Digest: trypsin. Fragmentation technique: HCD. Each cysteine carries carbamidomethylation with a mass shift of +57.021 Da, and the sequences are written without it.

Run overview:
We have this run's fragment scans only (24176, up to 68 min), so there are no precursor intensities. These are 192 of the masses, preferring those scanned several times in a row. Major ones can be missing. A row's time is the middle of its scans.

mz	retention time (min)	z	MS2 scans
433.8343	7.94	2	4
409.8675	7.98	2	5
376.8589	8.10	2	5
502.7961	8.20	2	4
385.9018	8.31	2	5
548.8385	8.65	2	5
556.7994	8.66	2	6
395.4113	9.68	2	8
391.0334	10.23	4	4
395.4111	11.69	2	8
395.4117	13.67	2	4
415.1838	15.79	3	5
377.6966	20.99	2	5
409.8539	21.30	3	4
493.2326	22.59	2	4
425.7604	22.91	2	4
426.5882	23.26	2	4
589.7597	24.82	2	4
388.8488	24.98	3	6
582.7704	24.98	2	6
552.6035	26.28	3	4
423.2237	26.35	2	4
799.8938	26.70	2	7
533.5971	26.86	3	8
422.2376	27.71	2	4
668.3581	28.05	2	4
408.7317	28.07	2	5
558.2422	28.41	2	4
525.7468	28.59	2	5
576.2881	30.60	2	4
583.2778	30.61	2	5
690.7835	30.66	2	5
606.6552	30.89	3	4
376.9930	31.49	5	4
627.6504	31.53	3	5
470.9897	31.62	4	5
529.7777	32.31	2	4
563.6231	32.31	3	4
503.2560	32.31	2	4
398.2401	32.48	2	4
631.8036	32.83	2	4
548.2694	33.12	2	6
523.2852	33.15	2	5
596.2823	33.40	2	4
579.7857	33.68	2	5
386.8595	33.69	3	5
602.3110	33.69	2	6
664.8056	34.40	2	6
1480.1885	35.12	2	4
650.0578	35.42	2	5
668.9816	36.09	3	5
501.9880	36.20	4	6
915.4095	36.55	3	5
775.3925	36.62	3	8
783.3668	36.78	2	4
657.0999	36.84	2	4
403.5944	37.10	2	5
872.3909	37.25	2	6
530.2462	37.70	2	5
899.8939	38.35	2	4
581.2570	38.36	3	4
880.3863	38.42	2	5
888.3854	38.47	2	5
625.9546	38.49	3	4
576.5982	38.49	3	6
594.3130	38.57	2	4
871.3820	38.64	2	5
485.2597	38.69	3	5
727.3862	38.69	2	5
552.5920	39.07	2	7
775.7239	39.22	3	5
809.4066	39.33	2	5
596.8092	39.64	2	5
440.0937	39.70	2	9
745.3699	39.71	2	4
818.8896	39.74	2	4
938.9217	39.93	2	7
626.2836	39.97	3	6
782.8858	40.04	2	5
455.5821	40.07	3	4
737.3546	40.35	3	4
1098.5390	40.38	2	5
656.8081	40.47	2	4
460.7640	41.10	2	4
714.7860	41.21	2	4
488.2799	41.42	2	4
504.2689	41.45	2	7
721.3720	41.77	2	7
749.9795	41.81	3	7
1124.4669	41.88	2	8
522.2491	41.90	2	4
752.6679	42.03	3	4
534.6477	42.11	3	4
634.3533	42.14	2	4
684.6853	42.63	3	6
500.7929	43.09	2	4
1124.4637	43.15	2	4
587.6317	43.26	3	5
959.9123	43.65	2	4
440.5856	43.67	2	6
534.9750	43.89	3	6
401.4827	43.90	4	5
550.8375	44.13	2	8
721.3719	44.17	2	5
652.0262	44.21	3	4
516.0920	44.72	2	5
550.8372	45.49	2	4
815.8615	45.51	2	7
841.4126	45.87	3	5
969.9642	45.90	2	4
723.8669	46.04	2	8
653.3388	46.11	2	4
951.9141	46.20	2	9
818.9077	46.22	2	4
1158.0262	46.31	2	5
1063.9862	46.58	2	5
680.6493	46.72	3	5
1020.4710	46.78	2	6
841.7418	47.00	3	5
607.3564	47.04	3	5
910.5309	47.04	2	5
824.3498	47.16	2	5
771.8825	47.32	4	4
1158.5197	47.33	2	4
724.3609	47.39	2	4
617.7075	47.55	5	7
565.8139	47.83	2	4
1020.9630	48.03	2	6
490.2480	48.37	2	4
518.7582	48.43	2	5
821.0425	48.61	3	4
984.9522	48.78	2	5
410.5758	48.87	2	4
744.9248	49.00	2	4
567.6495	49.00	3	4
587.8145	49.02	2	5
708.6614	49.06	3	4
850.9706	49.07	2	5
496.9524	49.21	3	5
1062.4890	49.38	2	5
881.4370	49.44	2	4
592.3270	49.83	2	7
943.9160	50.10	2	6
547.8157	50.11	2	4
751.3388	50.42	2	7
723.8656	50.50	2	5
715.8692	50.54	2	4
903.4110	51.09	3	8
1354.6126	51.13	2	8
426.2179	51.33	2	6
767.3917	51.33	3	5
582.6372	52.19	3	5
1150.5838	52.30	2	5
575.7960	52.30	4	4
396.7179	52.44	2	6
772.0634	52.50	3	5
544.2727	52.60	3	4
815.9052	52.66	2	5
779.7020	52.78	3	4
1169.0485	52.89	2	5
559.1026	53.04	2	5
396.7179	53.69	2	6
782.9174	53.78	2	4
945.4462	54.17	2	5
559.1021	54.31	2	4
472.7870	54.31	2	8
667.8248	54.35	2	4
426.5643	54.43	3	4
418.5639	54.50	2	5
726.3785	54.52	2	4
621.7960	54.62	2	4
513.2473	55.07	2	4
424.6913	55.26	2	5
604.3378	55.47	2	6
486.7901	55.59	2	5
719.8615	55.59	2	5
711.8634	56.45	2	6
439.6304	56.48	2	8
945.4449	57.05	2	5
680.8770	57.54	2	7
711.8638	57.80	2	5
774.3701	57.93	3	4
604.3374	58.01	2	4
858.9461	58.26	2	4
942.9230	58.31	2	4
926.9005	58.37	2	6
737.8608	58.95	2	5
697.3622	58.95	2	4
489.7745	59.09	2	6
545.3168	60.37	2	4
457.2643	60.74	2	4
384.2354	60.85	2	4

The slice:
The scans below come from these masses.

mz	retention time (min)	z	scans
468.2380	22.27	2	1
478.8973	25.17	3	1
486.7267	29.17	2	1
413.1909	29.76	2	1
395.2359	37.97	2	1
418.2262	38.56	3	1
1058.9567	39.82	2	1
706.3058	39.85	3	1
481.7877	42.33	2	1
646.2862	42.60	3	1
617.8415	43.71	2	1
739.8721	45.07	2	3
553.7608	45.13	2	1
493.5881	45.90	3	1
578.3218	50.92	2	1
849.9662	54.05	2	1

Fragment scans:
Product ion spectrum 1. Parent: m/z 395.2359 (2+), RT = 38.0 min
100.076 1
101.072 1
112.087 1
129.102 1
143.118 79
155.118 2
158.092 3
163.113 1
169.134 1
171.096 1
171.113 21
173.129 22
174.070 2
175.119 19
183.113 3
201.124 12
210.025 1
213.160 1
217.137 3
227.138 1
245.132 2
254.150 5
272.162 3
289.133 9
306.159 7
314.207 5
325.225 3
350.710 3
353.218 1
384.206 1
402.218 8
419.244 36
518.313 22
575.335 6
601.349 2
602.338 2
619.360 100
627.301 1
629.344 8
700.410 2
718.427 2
Peptide: AVTVLMR
Conf.: 0.99
Other candidates: none in contention
Peak assignments: imm(R-NH3) at 112.087; a2 at 143.118; y1-NH3 at 158.092; b2 at 171.113; internal VT-CO at 173.129; y1 at 175.119; internal VT-H2O at 183.113; internal VT at 201.124; internal VL at 213.160; internal LM-CO at 217.137; internal LM at 245.132; b3-H2O at 254.150; b3 at 272.162; y2-NH3 at 289.133; y2 at 306.159; internal TVL at 314.207; y6-H2O^2 at 350.710; b4-H2O at 353.218; y3-NH3 at 402.218; y3 at 419.244; y4 at 518.313; y5-H2O at 601.349; y5-NH3 at 602.338; y5 at 619.360; y6 at 718.427

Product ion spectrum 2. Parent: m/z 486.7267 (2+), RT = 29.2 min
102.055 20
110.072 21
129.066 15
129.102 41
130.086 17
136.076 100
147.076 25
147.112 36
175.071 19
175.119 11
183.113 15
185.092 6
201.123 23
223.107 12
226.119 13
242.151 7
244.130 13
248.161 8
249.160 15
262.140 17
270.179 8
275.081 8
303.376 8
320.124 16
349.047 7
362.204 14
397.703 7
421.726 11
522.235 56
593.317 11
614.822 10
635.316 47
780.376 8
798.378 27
Peptide: SSYLCNTK
Conf.: 0.99
Other candidates: none in contention
Peak assignments: y1-H2O at 129.102; y1-NH3 at 130.086; imm(Y) at 136.076; a2 at 147.076; y1 at 147.112; b2 at 175.071; y2 at 248.161; internal CN at 275.081; b3-H2O at 320.124; y3 at 362.204; y4 at 522.235; y5 at 635.316; y6-H2O at 780.376; y6 at 798.378

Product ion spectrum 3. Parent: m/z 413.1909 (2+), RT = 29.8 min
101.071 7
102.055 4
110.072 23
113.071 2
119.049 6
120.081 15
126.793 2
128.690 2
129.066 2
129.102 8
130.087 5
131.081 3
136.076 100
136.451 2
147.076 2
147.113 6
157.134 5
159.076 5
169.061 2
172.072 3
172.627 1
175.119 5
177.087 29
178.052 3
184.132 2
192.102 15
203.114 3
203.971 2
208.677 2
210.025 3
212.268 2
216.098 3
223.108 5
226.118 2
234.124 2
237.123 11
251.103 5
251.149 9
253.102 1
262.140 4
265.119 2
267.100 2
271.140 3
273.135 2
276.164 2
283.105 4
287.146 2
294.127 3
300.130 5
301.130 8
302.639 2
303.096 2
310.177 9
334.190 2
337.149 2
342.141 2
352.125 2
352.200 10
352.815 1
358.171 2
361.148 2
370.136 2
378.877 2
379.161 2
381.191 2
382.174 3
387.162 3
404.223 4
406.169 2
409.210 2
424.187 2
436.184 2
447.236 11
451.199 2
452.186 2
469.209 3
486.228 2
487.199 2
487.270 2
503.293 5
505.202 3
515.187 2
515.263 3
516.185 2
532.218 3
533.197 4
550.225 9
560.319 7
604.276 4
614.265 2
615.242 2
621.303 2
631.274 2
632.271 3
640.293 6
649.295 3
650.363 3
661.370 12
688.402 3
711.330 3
Peptide: unidentified

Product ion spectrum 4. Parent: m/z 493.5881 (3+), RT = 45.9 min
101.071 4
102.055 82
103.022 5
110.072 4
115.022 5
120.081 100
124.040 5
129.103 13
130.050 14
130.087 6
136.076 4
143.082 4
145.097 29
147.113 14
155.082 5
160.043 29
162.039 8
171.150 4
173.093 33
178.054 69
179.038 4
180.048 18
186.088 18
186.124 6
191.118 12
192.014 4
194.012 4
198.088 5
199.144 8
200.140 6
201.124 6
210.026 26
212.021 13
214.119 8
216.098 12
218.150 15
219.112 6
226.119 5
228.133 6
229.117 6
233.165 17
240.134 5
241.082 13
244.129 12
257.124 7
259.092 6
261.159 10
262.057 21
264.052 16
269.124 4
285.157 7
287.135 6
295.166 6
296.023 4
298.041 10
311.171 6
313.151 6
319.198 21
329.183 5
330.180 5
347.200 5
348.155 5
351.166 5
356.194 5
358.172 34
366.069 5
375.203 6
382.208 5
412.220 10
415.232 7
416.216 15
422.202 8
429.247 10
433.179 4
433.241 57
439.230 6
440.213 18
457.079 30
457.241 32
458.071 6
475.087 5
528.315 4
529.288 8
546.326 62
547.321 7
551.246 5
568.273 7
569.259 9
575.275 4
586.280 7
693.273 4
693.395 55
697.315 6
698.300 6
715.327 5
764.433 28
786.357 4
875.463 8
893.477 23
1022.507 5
Peptide: TAANVEEAFINTAK
Conf.: 0.99
Other candidates: none in contention
Peak assignments: imm(E) at 102.055; imm(F) at 120.081; y1-H2O at 129.103; y1-NH3 at 130.087; internal AA at 143.082; a2 at 145.097; y1 at 147.113; b2-H2O at 155.082; b2 at 173.093; internal AN at 186.088; internal NV-CO at 186.124; internal AF-CO at 191.118; internal NT-H2O at 198.088; y2-H2O at 200.140; y2-NH3 at 201.124; internal NV at 214.119; internal NT at 216.098; y2 at 218.150; internal AF at 219.112; b3-H2O at 226.119; internal IN at 228.133; internal VE at 229.117; internal FI-CO at 233.165; internal EE-H2O at 241.082; b3 at 244.129; internal AAN at 257.124; internal EE at 259.092; internal FI at 261.159; internal NTA-H2O at 269.124; internal ANV at 285.157; internal NTA at 287.135; internal INT-H2O at 311.171; y3 at 319.198; internal INT at 329.183; a4 at 330.180; y6^2 at 347.200; internal EAF at 348.155; internal AANV at 356.194; b4 at 358.172; internal FIN at 375.203; y4-H2O at 415.232; y4-NH3 at 416.216; a5 at 429.247; y4 at 433.241; b5-H2O at 439.230; b5-NH3 at 440.213; b5 at 457.241; y5-H2O at 528.315; y5 at 546.326; b6-H2O at 568.273; b6-NH3 at 569.259; b6 at 586.280; y6 at 693.395; b7-H2O at 697.315; b7-NH3 at 698.300; b7 at 715.327; y7 at 764.433; b8 at 786.357; y8-H2O at 875.463; y8 at 893.477

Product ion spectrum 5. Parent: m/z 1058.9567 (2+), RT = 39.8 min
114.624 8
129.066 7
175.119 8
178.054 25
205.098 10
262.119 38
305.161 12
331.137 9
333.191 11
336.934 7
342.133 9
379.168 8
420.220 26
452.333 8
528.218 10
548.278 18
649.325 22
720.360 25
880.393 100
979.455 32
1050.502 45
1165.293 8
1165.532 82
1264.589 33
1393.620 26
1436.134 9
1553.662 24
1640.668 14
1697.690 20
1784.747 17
Peptide: GFGASGSCEVDAVCATQSGTR
Conf.: 0.99
Other candidates: none in contention
Peak assignments: internal GA at 129.066; y1 at 175.119; b2 at 205.098; b3 at 262.119; y3 at 333.191; y4 at 420.220; y5 at 548.278; y6 at 649.325; y7 at 720.360; y8 at 880.393; y9 at 979.455; y10 at 1050.502; y11 at 1165.532; y12 at 1264.589; y13 at 1393.620; y14 at 1553.662; y15 at 1640.668; b17 at 1697.690; b18 at 1784.747

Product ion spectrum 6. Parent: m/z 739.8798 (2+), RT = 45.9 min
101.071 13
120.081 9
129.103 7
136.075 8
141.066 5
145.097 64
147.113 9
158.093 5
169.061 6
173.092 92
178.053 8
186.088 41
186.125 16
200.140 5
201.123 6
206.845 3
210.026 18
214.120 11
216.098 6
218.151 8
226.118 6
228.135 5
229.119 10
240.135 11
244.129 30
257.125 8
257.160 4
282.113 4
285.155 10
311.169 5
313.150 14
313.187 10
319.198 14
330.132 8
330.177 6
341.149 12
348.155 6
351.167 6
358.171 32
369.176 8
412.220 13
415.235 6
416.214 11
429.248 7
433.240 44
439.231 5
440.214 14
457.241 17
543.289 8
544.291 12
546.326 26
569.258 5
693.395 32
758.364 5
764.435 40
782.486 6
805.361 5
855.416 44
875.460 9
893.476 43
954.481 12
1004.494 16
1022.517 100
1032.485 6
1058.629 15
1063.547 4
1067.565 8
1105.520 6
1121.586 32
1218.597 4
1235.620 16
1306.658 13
The same neutral mass as scan 4, in a different charge state and at about the same time. Recurring here: that scan's y1, y2, y3, y4, y5, y6, y7 and y8.
Peptide: TAANVEEAFINTAK
Conf.: 0.99
Other candidates: none in contention
Peak assignments: imm(F) at 120.081; y1-H2O at 129.103; a2 at 145.097; y1 at 147.113; internal AN-CO at 158.093; b2 at 173.092; internal AN at 186.088; internal NV-CO at 186.125; y2-H2O at 200.140; y2-NH3 at 201.123; internal NV at 214.120; internal NT at 216.098; y2 at 218.151; b3-H2O at 226.118; internal IN at 228.135; internal VE at 229.119; b3 at 244.129; internal AAN at 257.125; internal ANV at 285.155; y3 at 319.198; internal EEA at 330.132; a4 at 330.177; b4-NH3 at 341.149; internal EAF at 348.155; b4 at 358.171; y4-H2O at 415.235; y4-NH3 at 416.214; a5 at 429.248; y4 at 433.240; b5-H2O at 439.231; b5-NH3 at 440.214; b5 at 457.241; y5 at 546.326; b6-NH3 at 569.258; y6 at 693.395; y7 at 764.435; y8-H2O at 875.460; y8 at 893.476; y9 at 1022.517; y10 at 1121.586; y11-NH3 at 1218.597; y11 at 1235.620; y12 at 1306.658
Looks chimeric with: ALQVLVPSCPAAPR/2 at m/z 739.91, with b3 at 313.187; y7 at 758.364; y8 at 855.416; y9 at 954.481; y10 at 1067.565

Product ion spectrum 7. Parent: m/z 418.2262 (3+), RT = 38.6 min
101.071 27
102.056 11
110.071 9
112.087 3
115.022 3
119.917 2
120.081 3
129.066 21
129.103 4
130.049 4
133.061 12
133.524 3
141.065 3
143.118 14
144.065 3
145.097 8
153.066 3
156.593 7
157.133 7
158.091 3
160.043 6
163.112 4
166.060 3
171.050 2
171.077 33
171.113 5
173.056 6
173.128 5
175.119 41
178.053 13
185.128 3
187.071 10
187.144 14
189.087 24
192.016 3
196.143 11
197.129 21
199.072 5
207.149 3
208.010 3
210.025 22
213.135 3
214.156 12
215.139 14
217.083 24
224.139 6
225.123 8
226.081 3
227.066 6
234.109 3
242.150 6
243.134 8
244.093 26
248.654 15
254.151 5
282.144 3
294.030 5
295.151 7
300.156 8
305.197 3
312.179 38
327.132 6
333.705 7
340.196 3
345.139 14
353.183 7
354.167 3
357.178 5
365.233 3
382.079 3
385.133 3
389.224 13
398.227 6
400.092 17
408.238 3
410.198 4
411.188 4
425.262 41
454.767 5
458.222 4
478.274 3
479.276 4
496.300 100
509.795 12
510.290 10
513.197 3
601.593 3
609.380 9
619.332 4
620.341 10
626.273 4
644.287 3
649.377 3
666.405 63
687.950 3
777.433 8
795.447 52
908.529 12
Peptide: TDQLEGIALHR
Conf.: 0.99
Other candidates: none in contention
Peak assignments: imm(Q) at 101.071; imm(E) at 102.056; imm(H) at 110.071; imm(R-NH3) at 112.087; internal GI-CO at 143.118; y2^2 at 156.593; internal IA-CO at 157.133; y1-NH3 at 158.091; internal GI at 171.113; y1 at 175.119; internal IA at 185.128; internal EG at 187.071; a2 at 189.087; b2-H2O at 199.072; y3^2 at 213.135; internal QL-CO at 214.156; internal LE-CO at 215.139; b2 at 217.083; internal LE-H2O at 225.123; internal QL at 242.150; internal LE at 243.134; internal DQ at 244.093; y4^2 at 248.654; internal LEG-H2O at 282.144; y2-NH3 at 295.151; internal LEG at 300.156; y5^2 at 305.197; y2 at 312.179; b3-H2O at 327.132; y6^2 at 333.705; b3 at 345.139; internal DQL at 357.178; y7-H2O^2 at 389.224; y7^2 at 398.227; y3-NH3 at 408.238; y3 at 425.262; y8^2 at 454.767; b4 at 458.222; y4-NH3 at 479.276; y4 at 496.300; y9-H2O^2 at 509.795; y9-NH3^2 at 510.290; y5 at 609.380; b6-H2O at 626.273; b6 at 644.287; y6-NH3 at 649.377; y6 at 666.405; y7-H2O at 777.433; y7 at 795.447; y8 at 908.529

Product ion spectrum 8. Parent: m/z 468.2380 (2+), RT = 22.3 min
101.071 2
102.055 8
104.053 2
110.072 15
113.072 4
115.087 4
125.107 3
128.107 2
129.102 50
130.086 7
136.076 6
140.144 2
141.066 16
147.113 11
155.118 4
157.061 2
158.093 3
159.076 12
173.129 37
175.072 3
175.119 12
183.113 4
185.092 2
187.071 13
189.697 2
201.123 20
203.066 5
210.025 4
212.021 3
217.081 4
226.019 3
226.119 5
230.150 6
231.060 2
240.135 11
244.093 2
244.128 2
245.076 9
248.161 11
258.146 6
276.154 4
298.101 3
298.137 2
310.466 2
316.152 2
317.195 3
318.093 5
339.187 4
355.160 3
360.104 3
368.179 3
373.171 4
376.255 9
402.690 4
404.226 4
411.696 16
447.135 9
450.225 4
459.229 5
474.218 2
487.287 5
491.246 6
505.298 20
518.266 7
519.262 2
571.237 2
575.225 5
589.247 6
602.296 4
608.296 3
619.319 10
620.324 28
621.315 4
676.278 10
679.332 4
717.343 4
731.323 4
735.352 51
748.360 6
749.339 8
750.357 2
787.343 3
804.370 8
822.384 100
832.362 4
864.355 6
Peptide: LSDDEKTK
Conf.: 0.99
Other candidates: none in contention
Peak assignments: imm(E) at 102.055; y1-H2O at 129.102; y1-NH3 at 130.086; y1 at 147.113; a2 at 173.129; internal SD-CO at 175.072; b2-H2O at 183.113; b2 at 201.123; internal SD at 203.066; internal DE-CO at 217.081; y2-H2O at 230.150; internal DD at 231.060; internal EK-H2O at 240.135; internal DE at 245.076; y2 at 248.161; internal EK at 258.146; b3-H2O at 298.137; b3 at 316.152; internal SDD at 318.093; internal DEK-H2O at 355.160; internal DDE at 360.104; y6^2 at 368.179; internal DEK at 373.171; y3 at 376.255; y7-H2O^2 at 402.690; y7^2 at 411.696; internal SDDE at 447.135; p-H2O^2 at 459.229; internal DEKT at 474.218; y4-H2O at 487.287; y4 at 505.298; y5 at 620.324; y6-H2O at 717.343; y6 at 735.352; y7-H2O at 804.370; y7 at 822.384

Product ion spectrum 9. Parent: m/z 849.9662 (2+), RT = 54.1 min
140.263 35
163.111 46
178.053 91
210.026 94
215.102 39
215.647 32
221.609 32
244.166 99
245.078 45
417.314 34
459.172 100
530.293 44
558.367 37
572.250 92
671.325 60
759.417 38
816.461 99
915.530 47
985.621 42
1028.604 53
Peptide: DVDEIVLVGGSTR(cit)IPK
Conf.: 0.40
Other candidates: none in contention
Peak assignments: b2 at 215.102; y2 at 244.166; internal DE at 245.078; b4 at 459.172; b5 at 572.250; b6 at 671.325; y8 at 816.461; y9 at 915.530; y10 at 1028.604

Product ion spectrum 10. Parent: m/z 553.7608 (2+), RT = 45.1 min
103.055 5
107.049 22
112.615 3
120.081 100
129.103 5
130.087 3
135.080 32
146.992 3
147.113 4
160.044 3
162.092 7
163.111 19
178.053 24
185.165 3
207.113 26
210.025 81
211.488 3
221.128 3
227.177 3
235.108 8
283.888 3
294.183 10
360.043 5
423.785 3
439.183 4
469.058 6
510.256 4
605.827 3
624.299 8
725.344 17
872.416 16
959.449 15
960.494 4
Peptide: FSFTNSEFK
Conf.: 0.99
Other candidates: none in contention
Peak assignments: imm(F) at 120.081; y1-H2O at 129.103; y1-NH3 at 130.087; y1 at 147.113; a2 at 207.113; b2 at 235.108; y2 at 294.183; y4 at 510.256; y5 at 624.299; y6 at 725.344; y7 at 872.416; y8 at 959.449

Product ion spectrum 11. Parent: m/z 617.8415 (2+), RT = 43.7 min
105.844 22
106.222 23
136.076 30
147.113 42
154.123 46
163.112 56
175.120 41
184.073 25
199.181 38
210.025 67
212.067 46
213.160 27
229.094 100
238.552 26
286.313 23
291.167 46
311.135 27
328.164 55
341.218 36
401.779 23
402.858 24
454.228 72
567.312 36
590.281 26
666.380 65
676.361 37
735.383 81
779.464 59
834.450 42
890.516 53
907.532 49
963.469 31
Peptide: NNVQLVLYGSK
Conf.: 0.99
Other candidates: none in contention
Peak assignments: imm(Y) at 136.076; y1 at 147.113; b2-NH3 at 212.067; internal LV at 213.160; b2 at 229.094; y3 at 291.167; b3-NH3 at 311.135; b3 at 328.164; internal VQL at 341.218; y4 at 454.228; y5 at 567.312; y6 at 666.380; y7 at 779.464; y8 at 907.532

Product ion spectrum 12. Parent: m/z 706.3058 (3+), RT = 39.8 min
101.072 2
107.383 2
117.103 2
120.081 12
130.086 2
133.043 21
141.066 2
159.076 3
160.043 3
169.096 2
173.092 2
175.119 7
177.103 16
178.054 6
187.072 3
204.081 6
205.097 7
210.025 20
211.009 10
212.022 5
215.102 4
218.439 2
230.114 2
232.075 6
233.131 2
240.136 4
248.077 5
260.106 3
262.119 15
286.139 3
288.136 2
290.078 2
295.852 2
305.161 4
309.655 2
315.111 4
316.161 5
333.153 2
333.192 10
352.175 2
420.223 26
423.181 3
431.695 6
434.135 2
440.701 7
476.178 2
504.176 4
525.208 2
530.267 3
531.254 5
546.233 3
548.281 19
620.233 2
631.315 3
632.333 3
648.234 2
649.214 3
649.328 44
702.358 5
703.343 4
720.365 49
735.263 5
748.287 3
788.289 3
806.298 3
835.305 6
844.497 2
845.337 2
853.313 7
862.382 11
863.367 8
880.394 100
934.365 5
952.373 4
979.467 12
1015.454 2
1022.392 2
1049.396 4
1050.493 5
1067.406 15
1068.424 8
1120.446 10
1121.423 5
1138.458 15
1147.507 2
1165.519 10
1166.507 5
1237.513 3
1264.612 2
The same neutral mass as scan 5, in a different charge state and at about the same time. Recurring here: that scan's y5, y6, y7, y8, y9, y10, y11 and y12.
Peptide: GFGASGSCEVDAVCATQSGTR
Conf.: 0.99
Other candidates: none in contention
Peak assignments: imm(Q) at 101.072; imm(F) at 120.081; imm(C(cam)) at 133.043; internal AS-H2O at 141.066; internal AS at 159.076; internal AT at 173.092; y1 at 175.119; a2 at 177.103; internal DA at 187.072; internal CA-CO at 204.081; b2 at 205.097; internal VD at 215.102; internal TQ at 230.114; internal CA at 232.075; internal VC at 260.106; b3 at 262.119; internal VDA at 286.139; a4 at 305.161; y3-NH3 at 316.161; b4 at 333.153; y3 at 333.192; y7-NH3^2 at 352.175; y4 at 420.223; y8-H2O^2 at 431.695; internal GSCE at 434.135; y8^2 at 440.701; internal SCEV at 476.178; internal CEVD at 504.176; y5-H2O at 530.267; y5-NH3 at 531.254; b7-H2O at 546.233; y5 at 548.281; y6-H2O at 631.315; y6 at 649.328; y7-H2O at 702.358; y7-NH3 at 703.343; y7 at 720.365; b9-H2O at 835.305; b9 at 853.313; y8-H2O at 862.382; y8-NH3 at 863.367; y8 at 880.394; b10-H2O at 934.365; b10 at 952.373; y9 at 979.467; b11-H2O at 1049.396; y10 at 1050.493; b11 at 1067.406; b12-H2O at 1120.446; b12 at 1138.458; y11-H2O at 1147.507; y11 at 1165.519; b13 at 1237.513; y12 at 1264.612

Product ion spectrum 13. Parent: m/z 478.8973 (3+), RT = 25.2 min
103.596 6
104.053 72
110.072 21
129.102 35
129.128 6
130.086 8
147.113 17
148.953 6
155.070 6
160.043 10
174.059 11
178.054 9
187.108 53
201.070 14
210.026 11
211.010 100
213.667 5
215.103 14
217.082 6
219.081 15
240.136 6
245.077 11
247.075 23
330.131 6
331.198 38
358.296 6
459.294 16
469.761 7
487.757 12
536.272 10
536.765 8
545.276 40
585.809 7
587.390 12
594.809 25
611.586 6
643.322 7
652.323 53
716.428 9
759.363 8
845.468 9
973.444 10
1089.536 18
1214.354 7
Peptide: MDVDEEEKKPSK
Conf.: 0.99
Other candidates: none in contention
Peak assignments: imm(M) at 104.053; y1-H2O at 129.102; y1-NH3 at 130.086; y1 at 147.113; internal DV-CO at 187.108; internal DV at 215.103; internal DE-CO at 217.082; a2 at 219.081; internal DE at 245.077; b2 at 247.075; internal DVD at 330.131; y3 at 331.198; y4 at 459.294; y8^2 at 487.757; y9-H2O^2 at 536.272; y9-NH3^2 at 536.765; y9^2 at 545.276; y10-H2O^2 at 585.809; y5 at 587.390; y10^2 at 594.809; y11-H2O^2 at 643.322; y11^2 at 652.323; y6 at 716.428; y7 at 845.468; y9 at 1089.536

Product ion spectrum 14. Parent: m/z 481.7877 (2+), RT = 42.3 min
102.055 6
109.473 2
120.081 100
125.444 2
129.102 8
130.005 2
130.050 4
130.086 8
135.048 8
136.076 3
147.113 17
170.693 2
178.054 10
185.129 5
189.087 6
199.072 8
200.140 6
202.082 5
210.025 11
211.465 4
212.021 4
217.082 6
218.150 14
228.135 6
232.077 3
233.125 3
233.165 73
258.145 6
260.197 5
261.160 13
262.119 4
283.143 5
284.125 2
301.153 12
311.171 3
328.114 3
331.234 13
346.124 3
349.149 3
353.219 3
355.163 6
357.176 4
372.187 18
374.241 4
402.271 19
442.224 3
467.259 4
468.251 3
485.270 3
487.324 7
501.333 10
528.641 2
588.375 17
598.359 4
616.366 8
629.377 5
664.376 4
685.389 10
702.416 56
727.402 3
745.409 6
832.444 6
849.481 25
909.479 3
Peptide: LFNSVALAK
Conf.: 0.99
Other candidates: none in contention
Peak assignments: imm(F) at 120.081; y1-H2O at 129.102; y1-NH3 at 130.086; y1 at 147.113; internal AL at 185.129; y2-H2O at 200.140; internal NS at 202.082; y2 at 218.150; a2 at 233.165; internal SVA at 258.145; b2 at 261.160; internal FN at 262.119; internal NSV at 301.153; y3 at 331.234; internal FNS at 349.149; internal NSVA at 372.187; y4 at 402.271; y5 at 501.333; y6 at 588.375; y7-NH3 at 685.389; y7 at 702.416; y8 at 849.481

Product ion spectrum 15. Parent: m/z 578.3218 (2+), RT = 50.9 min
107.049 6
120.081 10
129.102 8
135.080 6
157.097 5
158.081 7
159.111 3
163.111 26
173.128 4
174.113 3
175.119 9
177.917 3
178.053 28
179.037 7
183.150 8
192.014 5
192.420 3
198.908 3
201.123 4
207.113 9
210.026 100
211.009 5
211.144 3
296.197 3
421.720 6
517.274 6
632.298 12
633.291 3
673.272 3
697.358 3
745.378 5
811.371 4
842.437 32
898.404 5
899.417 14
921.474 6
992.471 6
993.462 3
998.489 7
Peptide: ISIPIDLNDR
Conf.: 0.99
Other candidates: none in contention
Peak assignments: a2 at 173.128; y1 at 175.119; b2 at 201.123; b3-H2O at 296.197; y7^2 at 421.720; y4 at 517.274; y5 at 632.298; y6 at 745.378; y7 at 842.437

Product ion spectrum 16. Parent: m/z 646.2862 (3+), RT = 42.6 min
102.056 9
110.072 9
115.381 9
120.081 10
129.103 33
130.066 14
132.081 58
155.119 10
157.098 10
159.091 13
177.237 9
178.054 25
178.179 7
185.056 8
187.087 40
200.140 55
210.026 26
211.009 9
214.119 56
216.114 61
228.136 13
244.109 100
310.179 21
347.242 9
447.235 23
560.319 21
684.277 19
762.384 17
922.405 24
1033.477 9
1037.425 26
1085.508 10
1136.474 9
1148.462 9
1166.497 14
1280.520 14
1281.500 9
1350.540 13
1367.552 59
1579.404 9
Peptide: GWVNISNEDCSDLHYK
Conf.: 0.99
Other candidates: none in contention
Peak assignments: imm(E) at 102.056; imm(H) at 110.072; y1-H2O at 129.103; imm(W) at 159.091; internal NI-CO at 200.140; internal VN at 214.119; a2 at 216.114; internal NI at 228.136; b2 at 244.109; y2 at 310.179; y3 at 447.235; y4 at 560.319; y11^2 at 684.277; y6 at 762.384; y7 at 922.405; y8 at 1037.425; y9-H2O at 1148.462; y9 at 1166.497; y10 at 1280.520; y11-NH3 at 1350.540; y11 at 1367.552

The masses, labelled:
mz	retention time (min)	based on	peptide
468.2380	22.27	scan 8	LSDDEKTK
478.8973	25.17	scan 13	MDVDEEEKKPSK
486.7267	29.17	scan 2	SSYLCNTK
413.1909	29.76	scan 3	unknown
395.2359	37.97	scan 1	AVTVLMR
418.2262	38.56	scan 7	TDQLEGIALHR
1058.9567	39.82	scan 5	GFGASGSCEVDAVCATQSGTR
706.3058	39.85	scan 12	GFGASGSCEVDAVCATQSGTR
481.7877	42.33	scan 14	LFNSVALAK
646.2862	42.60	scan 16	GWVNISNEDCSDLHYK
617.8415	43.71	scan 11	NNVQLVLYGSK
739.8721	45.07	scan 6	TAANVEEAFINTAK
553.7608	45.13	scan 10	FSFTNSEFK
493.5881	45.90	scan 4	TAANVEEAFINTAK
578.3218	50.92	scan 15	ISIPIDLNDR
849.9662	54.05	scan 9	DVDEIVLVGGSTR(cit)IPK (only a guess)